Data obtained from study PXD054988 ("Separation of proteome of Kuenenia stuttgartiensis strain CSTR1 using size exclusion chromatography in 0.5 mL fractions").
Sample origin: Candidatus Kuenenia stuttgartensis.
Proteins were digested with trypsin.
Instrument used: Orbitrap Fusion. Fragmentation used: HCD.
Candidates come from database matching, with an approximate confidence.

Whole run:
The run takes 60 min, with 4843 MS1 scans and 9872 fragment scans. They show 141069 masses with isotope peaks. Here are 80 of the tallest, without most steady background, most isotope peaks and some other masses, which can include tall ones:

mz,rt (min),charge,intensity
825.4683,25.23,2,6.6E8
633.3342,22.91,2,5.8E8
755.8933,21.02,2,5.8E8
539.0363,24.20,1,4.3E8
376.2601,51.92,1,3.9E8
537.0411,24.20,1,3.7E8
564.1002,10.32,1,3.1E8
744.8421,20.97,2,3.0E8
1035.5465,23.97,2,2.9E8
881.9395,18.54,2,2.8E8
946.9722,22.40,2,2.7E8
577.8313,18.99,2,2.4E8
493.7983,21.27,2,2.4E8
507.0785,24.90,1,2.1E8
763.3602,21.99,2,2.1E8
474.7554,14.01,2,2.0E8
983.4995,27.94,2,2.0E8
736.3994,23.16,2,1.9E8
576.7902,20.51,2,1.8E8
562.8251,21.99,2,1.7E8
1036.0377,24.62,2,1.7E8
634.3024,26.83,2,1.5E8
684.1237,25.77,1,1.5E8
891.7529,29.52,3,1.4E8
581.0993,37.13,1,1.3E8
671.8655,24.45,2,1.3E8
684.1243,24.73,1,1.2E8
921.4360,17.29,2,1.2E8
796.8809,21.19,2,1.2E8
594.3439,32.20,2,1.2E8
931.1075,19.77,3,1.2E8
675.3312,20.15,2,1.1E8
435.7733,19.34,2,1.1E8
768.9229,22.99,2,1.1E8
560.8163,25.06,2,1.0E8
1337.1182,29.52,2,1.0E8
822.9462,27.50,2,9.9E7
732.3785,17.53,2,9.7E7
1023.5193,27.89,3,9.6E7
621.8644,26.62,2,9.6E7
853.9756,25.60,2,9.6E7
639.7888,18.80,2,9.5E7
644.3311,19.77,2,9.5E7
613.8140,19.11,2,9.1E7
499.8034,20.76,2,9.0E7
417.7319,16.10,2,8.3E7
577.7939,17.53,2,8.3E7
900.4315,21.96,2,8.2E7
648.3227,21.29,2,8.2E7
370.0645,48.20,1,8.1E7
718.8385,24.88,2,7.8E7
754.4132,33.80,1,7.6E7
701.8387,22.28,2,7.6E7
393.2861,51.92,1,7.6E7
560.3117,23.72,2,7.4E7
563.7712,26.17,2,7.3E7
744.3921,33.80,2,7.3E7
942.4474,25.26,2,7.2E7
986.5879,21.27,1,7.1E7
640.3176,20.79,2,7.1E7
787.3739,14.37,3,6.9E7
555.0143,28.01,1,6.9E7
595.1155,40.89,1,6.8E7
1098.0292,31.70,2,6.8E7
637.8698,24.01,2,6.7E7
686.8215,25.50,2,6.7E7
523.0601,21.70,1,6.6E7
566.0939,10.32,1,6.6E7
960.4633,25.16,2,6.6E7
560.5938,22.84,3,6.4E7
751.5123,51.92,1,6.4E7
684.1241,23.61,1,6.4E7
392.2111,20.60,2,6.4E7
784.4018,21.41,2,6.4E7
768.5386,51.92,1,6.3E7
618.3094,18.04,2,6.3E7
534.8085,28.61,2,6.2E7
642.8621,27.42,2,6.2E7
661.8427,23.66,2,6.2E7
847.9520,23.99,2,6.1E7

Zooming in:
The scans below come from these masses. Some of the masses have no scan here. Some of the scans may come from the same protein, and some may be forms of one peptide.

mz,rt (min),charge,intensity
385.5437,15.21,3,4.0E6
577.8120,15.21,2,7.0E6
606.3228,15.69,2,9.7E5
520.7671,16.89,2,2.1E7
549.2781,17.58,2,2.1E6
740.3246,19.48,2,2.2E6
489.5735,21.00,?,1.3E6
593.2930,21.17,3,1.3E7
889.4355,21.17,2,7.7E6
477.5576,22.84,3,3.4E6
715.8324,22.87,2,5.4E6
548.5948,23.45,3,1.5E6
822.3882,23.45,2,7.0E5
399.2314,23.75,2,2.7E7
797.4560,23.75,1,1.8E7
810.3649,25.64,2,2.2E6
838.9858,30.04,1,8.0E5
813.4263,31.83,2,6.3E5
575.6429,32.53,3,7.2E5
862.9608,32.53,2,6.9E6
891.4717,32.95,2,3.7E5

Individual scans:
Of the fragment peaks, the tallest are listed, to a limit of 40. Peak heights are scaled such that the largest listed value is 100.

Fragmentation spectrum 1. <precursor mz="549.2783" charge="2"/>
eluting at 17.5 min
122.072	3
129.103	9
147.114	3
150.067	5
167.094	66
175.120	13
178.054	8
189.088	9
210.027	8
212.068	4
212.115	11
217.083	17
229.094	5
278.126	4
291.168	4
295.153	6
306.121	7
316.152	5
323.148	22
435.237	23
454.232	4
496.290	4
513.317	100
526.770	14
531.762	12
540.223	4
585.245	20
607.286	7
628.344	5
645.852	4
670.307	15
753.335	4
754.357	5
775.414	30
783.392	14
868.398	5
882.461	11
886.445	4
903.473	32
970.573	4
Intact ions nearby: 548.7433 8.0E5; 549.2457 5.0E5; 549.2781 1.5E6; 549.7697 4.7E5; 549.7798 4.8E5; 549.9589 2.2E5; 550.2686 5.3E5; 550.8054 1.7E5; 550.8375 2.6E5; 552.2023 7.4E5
Candidate peptides: {"[Carbamidomethyl]-HQFDPAVAR": 0.45, "H[Carbamidomethyl]QFDPAVAR": 0.40}
The peaks do not settle the modification site.
Annotation, assuming the first: {"175.120": "y1", "513.317": "y5", "628.344": "y6", "775.414": "y7", "903.473": "y8", "323.148": "b2", "585.245": "b4", "753.335": "b6", "496.290": "y5-NH3", "886.445": "y8-NH3", "306.121": "b2-NH3", "167.094": "a1", "295.153": "a2"}

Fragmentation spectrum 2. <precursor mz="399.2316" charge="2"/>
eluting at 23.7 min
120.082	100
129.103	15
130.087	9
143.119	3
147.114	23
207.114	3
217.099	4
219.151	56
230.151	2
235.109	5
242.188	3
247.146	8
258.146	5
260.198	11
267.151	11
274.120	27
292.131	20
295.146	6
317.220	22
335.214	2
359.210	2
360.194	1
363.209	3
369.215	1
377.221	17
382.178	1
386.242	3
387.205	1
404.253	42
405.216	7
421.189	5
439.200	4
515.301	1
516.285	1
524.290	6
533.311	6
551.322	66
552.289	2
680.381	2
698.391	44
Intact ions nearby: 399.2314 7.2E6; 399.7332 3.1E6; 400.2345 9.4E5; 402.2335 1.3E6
Candidate peptides: {"VFFSGLK": 0.99}
Annotation: {"147.114": "y1", "260.198": "y2", "317.220": "y3", "404.253": "y4", "551.322": "y5", "698.391": "y6", "247.146": "b2", "129.103": "y1-H2O", "130.087": "y1-NH3", "242.188": "y2-H2O", "386.242": "y4-H2O", "533.311": "y5-H2O", "680.381": "y6-H2O", "219.151": "a2", "207.114": "FS-CO internal", "217.099": "FS-H2O internal", "235.109": "FS internal", "258.146": "SGL internal", "267.151": "FF-CO internal", "274.120": "FSG-H2O internal", "292.131": "FSG internal", "295.146": "FF internal", "382.178": "FFS internal", "405.216": "FSGL internal", "439.200": "FFSG internal", "120.082": "Imm-F"}

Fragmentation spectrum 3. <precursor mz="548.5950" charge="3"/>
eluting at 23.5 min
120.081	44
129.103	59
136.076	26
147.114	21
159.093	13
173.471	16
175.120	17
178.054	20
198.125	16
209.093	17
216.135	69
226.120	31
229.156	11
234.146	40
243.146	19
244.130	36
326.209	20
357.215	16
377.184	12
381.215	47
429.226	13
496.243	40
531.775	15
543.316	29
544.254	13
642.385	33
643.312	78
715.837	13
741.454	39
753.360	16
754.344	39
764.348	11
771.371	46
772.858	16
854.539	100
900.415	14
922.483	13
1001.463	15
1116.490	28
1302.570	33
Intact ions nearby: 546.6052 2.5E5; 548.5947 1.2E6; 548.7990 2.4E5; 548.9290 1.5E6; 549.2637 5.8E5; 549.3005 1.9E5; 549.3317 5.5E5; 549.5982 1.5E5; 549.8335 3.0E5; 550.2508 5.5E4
Candidate peptides: {"VNKWDTEQFDFSK": 0.99}
Annotation: {"147.114": "y1", "234.146": "y2", "381.215": "y3", "496.243": "y4", "771.371": "y6", "900.415": "y7", "1116.490": "y9", "1302.570": "y10", "715.837": "y11^2+", "772.858": "y12^2+", "129.103": "y1-H2O", "216.135": "y2-H2O", "753.360": "y6-H2O", "754.344": "y6-NH3", "377.184": "y6-H2O^2+", "764.348": "y12-NH3^2+", "243.146": "NK internal", "429.226": "NKW internal", "544.254": "NKWD internal", "120.081": "Imm-F", "159.093": "Imm-W"}

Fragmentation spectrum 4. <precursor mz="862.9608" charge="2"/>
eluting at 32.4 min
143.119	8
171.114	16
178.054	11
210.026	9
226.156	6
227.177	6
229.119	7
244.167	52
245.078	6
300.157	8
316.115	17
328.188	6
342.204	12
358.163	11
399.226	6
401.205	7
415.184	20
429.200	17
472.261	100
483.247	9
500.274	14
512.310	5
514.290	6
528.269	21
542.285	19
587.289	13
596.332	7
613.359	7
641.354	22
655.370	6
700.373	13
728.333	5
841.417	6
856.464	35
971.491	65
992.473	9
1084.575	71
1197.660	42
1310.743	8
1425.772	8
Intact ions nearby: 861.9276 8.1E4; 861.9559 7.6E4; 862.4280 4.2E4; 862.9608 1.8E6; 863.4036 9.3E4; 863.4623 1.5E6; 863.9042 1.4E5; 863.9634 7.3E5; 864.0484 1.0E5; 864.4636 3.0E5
Candidate peptides: {"VAEDLLIDGVLDPMPK": 0.99}
Annotation: {"244.167": "y2", "472.261": "y4", "587.289": "y5", "700.373": "y6", "856.464": "y8", "971.491": "y9", "1084.575": "y10", "1197.660": "y11", "1310.743": "y12", "1425.772": "y13", "171.114": "b2", "300.157": "b3", "415.184": "b4", "528.269": "b5", "641.354": "b6", "226.156": "y2-H2O", "143.119": "a2", "500.274": "a5", "613.359": "a6", "227.177": "LL internal", "229.119": "DL internal", "245.078": "ED internal", "316.115": "AED internal", "328.188": "VLD internal", "342.204": "DLL internal", "358.163": "EDL internal", "399.226": "LIDG internal", "429.200": "AEDL internal"}

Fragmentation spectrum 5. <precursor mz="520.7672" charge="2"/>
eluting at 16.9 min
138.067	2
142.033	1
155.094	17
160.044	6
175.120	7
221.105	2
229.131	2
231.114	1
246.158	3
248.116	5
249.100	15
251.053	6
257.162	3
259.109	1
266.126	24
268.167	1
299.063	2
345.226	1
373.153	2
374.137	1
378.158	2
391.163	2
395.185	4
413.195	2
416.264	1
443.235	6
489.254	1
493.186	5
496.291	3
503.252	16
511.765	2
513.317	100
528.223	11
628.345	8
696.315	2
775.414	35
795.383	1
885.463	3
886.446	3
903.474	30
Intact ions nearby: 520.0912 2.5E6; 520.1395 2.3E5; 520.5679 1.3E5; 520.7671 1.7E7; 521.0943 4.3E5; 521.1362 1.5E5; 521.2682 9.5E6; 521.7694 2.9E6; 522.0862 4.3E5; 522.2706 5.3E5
Candidate peptides: {"HQFDPAVAR": 0.99}
Annotation: {"175.120": "y1", "246.158": "y2", "345.226": "y3", "416.264": "y4", "513.317": "y5", "257.162": "y5^2+", "628.345": "y6", "775.414": "y7", "903.474": "y8", "266.126": "b2", "413.195": "b3", "528.223": "b4", "696.315": "b6", "795.383": "b7", "229.131": "y2-NH3", "496.291": "y5-NH3", "885.463": "y8-H2O", "886.446": "y8-NH3", "443.235": "y8-H2O^2+", "248.116": "b2-H2O", "249.100": "b2-NH3", "395.185": "b3-H2O", "511.765": "prec-H2O^2+", "268.167": "PAV internal", "391.163": "QFD internal"}

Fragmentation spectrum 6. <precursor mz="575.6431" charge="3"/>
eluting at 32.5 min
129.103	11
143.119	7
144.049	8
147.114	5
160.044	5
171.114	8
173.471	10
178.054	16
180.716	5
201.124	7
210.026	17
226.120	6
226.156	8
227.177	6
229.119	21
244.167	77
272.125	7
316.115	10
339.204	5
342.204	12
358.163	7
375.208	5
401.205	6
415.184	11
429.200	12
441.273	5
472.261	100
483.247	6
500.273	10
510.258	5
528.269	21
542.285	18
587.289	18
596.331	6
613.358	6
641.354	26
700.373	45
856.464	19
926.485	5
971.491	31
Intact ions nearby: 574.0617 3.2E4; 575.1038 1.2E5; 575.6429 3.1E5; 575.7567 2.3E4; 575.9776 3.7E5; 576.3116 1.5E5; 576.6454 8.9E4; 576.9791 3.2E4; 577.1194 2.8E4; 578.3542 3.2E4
The same neutral mass as scan 4, in a different charge state and at about the same time. Recurring here: that scan's b5, b6, y2, y4, y5, y6, y8 and y9.
Candidate peptides: {"VAEDLLIDGVLDPMPK": 0.99}
Annotation: {"147.114": "y1", "244.167": "y2", "375.208": "y3", "472.261": "y4", "587.289": "y5", "700.373": "y6", "856.464": "y8", "971.491": "y9", "171.114": "b2", "415.184": "b4", "528.269": "b5", "641.354": "b6", "926.485": "b9", "129.103": "y1-H2O", "226.156": "y2-H2O", "510.258": "b5-H2O", "143.119": "a2", "500.273": "a5", "613.358": "a6", "201.124": "DL-CO internal", "227.177": "LL internal", "229.119": "DL internal", "272.125": "DGV internal", "316.115": "AED internal", "342.204": "DLL internal", "358.163": "EDL internal", "429.200": "AEDL internal"}

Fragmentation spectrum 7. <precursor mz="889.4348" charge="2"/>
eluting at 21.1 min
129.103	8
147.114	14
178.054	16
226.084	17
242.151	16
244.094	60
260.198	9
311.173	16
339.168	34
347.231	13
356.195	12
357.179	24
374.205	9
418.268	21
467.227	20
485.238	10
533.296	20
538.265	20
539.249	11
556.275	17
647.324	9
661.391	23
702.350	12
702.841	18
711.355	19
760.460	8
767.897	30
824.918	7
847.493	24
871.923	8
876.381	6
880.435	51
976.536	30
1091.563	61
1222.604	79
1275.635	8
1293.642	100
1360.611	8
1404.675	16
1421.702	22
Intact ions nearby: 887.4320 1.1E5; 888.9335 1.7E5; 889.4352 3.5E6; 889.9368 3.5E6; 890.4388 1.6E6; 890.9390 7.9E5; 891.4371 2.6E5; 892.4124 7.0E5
Candidate peptides: {"ENLQAMDESVKDASLK": 0.99}
Annotation: {"147.114": "y1", "260.198": "y2", "347.231": "y3", "418.268": "y4", "533.296": "y5", "661.391": "y6", "760.460": "y7", "847.493": "y8", "976.536": "y9", "1091.563": "y10", "1222.604": "y11", "1293.642": "y12", "647.324": "y12^2+", "1421.702": "y13", "711.355": "y13^2+", "767.897": "y14^2+", "824.918": "y15^2+", "244.094": "b2", "357.179": "b3", "485.238": "b4", "556.275": "b5", "1360.611": "b12", "129.103": "y1-H2O", "1275.635": "y12-H2O", "1404.675": "y13-NH3", "702.350": "y13-H2O^2+", "702.841": "y13-NH3^2+", "226.084": "b2-H2O", "339.168": "b3-H2O", "467.227": "b4-H2O", "538.265": "b5-H2O", "539.249": "b5-NH3", "880.435": "prec-H2O^2+", "242.151": "LQ internal", "356.195": "NLQ internal"}

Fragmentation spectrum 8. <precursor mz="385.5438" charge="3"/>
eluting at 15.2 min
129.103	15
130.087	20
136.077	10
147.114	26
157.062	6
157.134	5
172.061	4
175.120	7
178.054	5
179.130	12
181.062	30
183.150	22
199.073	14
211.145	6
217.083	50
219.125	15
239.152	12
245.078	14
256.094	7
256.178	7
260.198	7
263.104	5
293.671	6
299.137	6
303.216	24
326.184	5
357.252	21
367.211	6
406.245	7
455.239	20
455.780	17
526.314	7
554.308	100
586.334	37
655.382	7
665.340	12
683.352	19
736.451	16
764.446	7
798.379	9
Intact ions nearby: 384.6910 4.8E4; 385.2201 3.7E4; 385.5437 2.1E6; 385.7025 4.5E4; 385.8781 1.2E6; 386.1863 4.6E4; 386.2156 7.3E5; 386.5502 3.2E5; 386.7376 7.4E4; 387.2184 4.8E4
Candidate peptides: {"DEVRPSNPIK": 0.99}
Annotation: {"147.114": "y1", "260.198": "y2", "357.252": "y3", "179.130": "y3^2+", "655.382": "y6", "406.245": "y7^2+", "455.780": "y8^2+", "245.078": "b2", "798.379": "b7", "129.103": "y1-H2O", "130.087": "y1-NH3", "217.083": "a2", "299.137": "PSN internal", "455.239": "RPSN internal"}

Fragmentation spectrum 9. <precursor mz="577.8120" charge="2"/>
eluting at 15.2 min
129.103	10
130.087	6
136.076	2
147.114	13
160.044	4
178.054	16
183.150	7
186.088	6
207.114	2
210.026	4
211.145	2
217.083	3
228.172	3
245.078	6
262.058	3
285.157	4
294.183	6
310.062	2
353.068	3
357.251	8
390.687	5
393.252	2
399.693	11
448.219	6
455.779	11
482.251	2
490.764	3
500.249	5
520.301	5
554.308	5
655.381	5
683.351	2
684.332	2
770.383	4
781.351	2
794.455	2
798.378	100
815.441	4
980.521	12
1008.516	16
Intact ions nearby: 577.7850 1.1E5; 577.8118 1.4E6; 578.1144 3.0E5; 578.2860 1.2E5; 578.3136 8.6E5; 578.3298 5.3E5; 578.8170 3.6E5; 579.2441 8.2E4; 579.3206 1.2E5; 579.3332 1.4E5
Same neutral mass as scan 8, in a different charge state and at about the same time. The peaks in common include that scan's b2, b7, y1, y3, y6 and y8^2+.
Candidate peptides: {"DEVRPSNPIK": 0.99}
Annotation: {"147.114": "y1", "357.251": "y3", "655.381": "y6", "455.779": "y8^2+", "520.301": "y9^2+", "245.078": "b2", "500.249": "b4", "684.332": "b6", "798.378": "b7", "399.693": "b7^2+", "448.219": "b8^2+", "1008.516": "b9", "129.103": "y1-H2O", "130.087": "y1-NH3", "794.455": "y7-NH3", "781.351": "b7-NH3", "390.687": "b7-H2O^2+", "217.083": "a2", "770.383": "a7", "980.521": "a9", "183.150": "PI-CO internal", "211.145": "PI internal"}

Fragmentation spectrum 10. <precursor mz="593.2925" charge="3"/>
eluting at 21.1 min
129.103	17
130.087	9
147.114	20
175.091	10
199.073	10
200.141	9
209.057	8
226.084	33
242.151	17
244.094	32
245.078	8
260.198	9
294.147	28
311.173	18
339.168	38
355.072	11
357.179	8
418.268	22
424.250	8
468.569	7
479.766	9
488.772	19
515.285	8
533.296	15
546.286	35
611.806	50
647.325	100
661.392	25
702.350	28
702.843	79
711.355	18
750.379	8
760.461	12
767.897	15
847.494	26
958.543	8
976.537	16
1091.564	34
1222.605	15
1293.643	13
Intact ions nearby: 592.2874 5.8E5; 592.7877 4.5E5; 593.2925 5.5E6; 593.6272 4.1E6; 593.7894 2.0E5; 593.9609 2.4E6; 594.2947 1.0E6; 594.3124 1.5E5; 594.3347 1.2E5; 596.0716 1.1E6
Same neutral mass as scan 7, in a different charge state and at about the same time. Shared peaks include scan 7's y8, y9, y10, y11, y12, y12^2+, y13^2+ and y14^2+.
Candidate peptides: {"ENLQAMDESVKDASLK": 0.99}
Annotation: {"147.114": "y1", "260.198": "y2", "418.268": "y4", "533.296": "y5", "661.392": "y6", "760.461": "y7", "847.494": "y8", "424.250": "y8^2+", "976.537": "y9", "488.772": "y9^2+", "1091.564": "y10", "546.286": "y10^2+", "1222.605": "y11", "611.806": "y11^2+", "1293.643": "y12", "647.325": "y12^2+", "711.355": "y13^2+", "767.897": "y14^2+", "244.094": "b2", "357.179": "b3", "129.103": "y1-H2O", "130.087": "y1-NH3", "515.285": "y5-H2O", "479.766": "y9-H2O^2+", "702.350": "y13-H2O^2+", "702.843": "y13-NH3^2+", "226.084": "b2-H2O", "339.168": "b3-H2O", "242.151": "LQ internal", "245.078": "DE internal"}

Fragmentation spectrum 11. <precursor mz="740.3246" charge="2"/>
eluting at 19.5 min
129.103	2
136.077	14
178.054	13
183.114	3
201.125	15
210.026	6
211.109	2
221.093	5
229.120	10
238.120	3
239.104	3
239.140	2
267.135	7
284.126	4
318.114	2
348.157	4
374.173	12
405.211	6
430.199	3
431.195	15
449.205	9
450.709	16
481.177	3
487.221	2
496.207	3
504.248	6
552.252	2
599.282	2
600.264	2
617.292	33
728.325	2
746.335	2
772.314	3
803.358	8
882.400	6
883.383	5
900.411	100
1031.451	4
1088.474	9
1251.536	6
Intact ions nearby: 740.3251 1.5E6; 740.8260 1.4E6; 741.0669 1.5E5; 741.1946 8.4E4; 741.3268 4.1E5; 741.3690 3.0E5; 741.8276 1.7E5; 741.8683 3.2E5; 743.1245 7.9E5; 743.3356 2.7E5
Candidate peptides: {"EVYGMPGEPDNSGK": 0.99}
Annotation: {"405.211": "y4", "617.292": "y6", "746.335": "y7", "803.358": "y8", "900.411": "y9", "450.709": "y9^2+", "1031.451": "y10", "1088.474": "y11", "1251.536": "y12", "229.120": "b2", "449.205": "b4", "129.103": "y1-H2O", "599.282": "y6-H2O", "600.264": "y6-NH3", "728.325": "y7-H2O", "882.400": "y9-H2O", "883.383": "y9-NH3", "211.109": "b2-H2O", "374.173": "b3-H2O", "431.195": "b4-H2O", "201.125": "a2", "221.093": "YG internal", "284.126": "PGE internal", "496.207": "PGEPD internal", "136.077": "Imm-Y"}

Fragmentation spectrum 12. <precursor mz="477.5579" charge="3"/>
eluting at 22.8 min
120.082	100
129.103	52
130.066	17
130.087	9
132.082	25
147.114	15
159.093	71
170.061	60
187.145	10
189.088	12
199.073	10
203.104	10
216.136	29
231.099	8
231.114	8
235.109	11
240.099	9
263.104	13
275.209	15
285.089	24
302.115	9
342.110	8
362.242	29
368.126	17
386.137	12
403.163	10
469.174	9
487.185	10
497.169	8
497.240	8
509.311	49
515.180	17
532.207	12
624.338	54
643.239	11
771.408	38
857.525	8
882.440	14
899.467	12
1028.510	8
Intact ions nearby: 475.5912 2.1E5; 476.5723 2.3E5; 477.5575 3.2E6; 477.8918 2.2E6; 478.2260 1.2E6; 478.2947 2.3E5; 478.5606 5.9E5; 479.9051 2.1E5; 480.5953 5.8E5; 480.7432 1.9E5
Candidate peptides: {"WDTEQFDFSKK": 0.99}
Annotation: {"147.114": "y1", "275.209": "y2", "362.242": "y3", "509.311": "y4", "624.338": "y5", "771.408": "y6", "899.467": "y7", "1028.510": "y8", "302.115": "b2", "403.163": "b3", "532.207": "b4", "129.103": "y1-H2O", "130.087": "y1-NH3", "882.440": "y7-NH3", "643.239": "b5-NH3", "203.104": "TE-CO internal", "216.136": "SK internal", "231.099": "TE internal", "235.109": "FS internal", "263.104": "FD internal", "120.082": "Imm-F", "159.093": "Imm-W"}

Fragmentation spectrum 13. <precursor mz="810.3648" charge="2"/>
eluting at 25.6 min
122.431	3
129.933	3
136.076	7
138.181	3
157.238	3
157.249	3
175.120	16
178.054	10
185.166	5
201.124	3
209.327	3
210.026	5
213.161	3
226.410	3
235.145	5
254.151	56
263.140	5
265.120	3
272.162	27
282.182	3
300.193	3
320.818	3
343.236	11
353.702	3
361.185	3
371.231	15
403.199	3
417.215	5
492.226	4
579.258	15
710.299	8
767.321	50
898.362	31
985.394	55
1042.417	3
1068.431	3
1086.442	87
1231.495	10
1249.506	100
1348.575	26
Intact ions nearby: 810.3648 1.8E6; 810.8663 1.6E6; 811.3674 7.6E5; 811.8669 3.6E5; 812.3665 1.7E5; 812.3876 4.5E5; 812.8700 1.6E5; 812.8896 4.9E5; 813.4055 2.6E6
Candidate peptides: {"ASIVYTSMGMSMADR": 0.99}
Annotation: {"175.120": "y1", "361.185": "y3", "492.226": "y4", "579.258": "y5", "710.299": "y6", "767.321": "y7", "898.362": "y8", "985.394": "y9", "1086.442": "y10", "1249.506": "y11", "1348.575": "y12", "272.162": "b3", "371.231": "b4", "1068.431": "y10-H2O", "1231.495": "y11-H2O", "254.151": "b3-H2O", "343.236": "a4", "185.166": "IV-CO internal", "201.124": "SI internal", "213.161": "IV internal", "235.145": "VY-CO internal", "263.140": "VY internal", "265.120": "YT internal", "282.182": "SIV-H2O internal", "300.193": "SIV internal", "136.076": "Imm-Y"}

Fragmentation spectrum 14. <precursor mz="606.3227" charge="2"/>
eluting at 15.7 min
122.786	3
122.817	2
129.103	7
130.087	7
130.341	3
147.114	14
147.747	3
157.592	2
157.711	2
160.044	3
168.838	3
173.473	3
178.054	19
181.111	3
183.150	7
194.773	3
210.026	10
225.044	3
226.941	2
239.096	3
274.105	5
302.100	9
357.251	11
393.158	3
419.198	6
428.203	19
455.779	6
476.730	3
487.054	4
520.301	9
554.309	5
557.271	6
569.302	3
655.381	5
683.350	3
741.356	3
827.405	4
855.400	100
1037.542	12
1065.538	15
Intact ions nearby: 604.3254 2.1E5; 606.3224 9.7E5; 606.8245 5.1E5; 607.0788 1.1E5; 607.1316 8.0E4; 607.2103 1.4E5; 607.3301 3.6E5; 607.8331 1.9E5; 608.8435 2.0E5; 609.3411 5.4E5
Compared with scan 8, this peptide measures about 57.02 Da heavier. The peaks in common include that scan's y1, y3, y6 and y8^2+. Shifted by that mass: that scan's b2 to 302.100, b7 to 855.400.
Candidate peptides: {"[Carbamidomethyl]-DEVRPSNPIK": 0.75, "D[Carbamidomethyl]EVRPSNPIK": 0.15}
The peaks do not settle the modification site.
Annotation, assuming the first: {"147.114": "y1", "357.251": "y3", "655.381": "y6", "455.779": "y8^2+", "520.301": "y9^2+", "302.100": "b2", "557.271": "b4", "741.356": "b6", "855.400": "b7", "428.203": "b7^2+", "476.730": "b8^2+", "1065.538": "b9", "129.103": "y1-H2O", "130.087": "y1-NH3", "419.198": "b7-H2O^2+", "274.105": "a2", "827.405": "a7", "1037.542": "a9"}

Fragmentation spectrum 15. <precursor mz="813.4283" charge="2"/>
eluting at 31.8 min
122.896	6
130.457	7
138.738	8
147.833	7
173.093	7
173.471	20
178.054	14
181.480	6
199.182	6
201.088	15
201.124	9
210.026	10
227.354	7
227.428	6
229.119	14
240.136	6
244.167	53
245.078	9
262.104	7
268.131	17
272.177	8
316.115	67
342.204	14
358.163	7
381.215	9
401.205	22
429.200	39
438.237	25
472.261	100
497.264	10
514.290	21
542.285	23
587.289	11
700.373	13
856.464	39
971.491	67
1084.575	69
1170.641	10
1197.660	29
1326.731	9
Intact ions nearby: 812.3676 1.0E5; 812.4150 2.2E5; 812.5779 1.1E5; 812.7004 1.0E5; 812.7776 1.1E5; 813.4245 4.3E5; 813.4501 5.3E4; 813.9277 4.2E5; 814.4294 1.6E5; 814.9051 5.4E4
Relative to scan 4, the neutral mass is about 99.06 Da lighter. Recurring here: that scan's y2, y4, y5, y6, y8, y9, y10 and y11. Shifted by that mass: scan 4's b3 to 201.088 (b2 here), b4 to 316.115 (b3 here), b5 to 429.200 (b4 here), b6 to 542.285 (b5 here).
Candidate peptides: {"AEDLLIDGVLDPMPK": 0.99}
Annotation: {"244.167": "y2", "472.261": "y4", "587.289": "y5", "700.373": "y6", "856.464": "y8", "971.491": "y9", "1084.575": "y10", "1197.660": "y11", "201.088": "b2", "316.115": "b3", "429.200": "b4", "542.285": "b5", "173.093": "a2", "401.205": "a4", "514.290": "a5", "201.124": "DL-CO internal", "229.119": "DL internal", "245.078": "ED internal", "342.204": "DLL internal", "358.163": "EDL internal"}

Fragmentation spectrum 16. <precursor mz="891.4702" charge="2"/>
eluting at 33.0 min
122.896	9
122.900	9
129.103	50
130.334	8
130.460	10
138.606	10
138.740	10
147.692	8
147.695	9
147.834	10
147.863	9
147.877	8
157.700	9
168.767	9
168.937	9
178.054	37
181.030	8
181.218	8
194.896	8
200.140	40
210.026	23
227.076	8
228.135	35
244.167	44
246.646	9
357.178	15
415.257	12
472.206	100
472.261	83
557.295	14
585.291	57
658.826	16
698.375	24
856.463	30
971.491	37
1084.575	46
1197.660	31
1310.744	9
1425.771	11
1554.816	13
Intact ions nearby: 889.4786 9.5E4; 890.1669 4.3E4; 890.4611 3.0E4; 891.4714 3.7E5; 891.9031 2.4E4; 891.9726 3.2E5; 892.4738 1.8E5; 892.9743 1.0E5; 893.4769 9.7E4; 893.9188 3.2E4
Relative to scan 6, this peptide measures about 57.02 Da heavier. Recurring here: that scan's y2, y4, y8 and y9. Shifted by that mass: scan 6's b2 to 228.135, b4 to 472.206, b5 to 585.291, b6 to 698.375.
Candidate peptides: {"[Carbamidomethyl]-VAEDLLIDGVLDPMPK": 0.70}
Annotation: {"244.167": "y2", "472.261": "y4", "856.463": "y8", "971.491": "y9", "1084.575": "y10", "1197.660": "y11", "1310.744": "y12", "1425.771": "y13", "1554.816": "y14", "228.135": "b2", "357.178": "b3", "472.206": "b4", "585.291": "b5", "698.375": "b6", "129.103": "a1", "200.140": "a2", "557.295": "a5"}

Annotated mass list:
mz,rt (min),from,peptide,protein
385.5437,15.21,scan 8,DEVRPSNPIK,kustc0694
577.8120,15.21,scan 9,DEVRPSNPIK,kustc0694
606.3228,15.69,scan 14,[Carbamidomethyl]-DEVRPSNPIK (site uncertain),kustc0694
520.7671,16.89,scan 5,HQFDPAVAR,kustc0694
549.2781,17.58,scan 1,[Carbamidomethyl]-HQFDPAVAR (site uncertain),kustc0694
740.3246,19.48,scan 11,EVYGMPGEPDNSGK,kustc0694
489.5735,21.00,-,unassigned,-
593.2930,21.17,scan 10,ENLQAMDESVKDASLK,kustc0694
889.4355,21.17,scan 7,ENLQAMDESVKDASLK,kustc0694
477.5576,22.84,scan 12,WDTEQFDFSKK,kustc0694
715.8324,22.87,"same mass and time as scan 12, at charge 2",WDTEQFDFSKK,kustc0694
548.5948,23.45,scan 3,VNKWDTEQFDFSK,kustc0694
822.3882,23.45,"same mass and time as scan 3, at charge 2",VNKWDTEQFDFSK,kustc0694
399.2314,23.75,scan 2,VFFSGLK,kustc0694
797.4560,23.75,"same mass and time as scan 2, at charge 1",VFFSGLK,kustc0694
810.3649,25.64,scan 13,ASIVYTSMGMSMADR,kustc0694
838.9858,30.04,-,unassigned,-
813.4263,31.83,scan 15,AEDLLIDGVLDPMPK,kustc0694
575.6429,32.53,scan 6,VAEDLLIDGVLDPMPK,kustc0694
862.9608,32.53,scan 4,VAEDLLIDGVLDPMPK,kustc0694
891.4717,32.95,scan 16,[Carbamidomethyl]-VAEDLLIDGVLDPMPK (uncertain),"kustc0694, if the peptide is right"

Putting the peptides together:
- Scans 1, 2, 3, 4, 5, 6, 7, 8, 9, 10, 11, 12, 13, 14 and 15: 10 peptides of Hydrazine dehydrogenase (kustc0694, Q1PW30, Kuenenia stuttgartiensis). These scans cover residues 43-63, 104-113, 234-242, 273-286, 312-326, 353-368 and 375-390 of its 582 residues. Scan 16 may belong here too.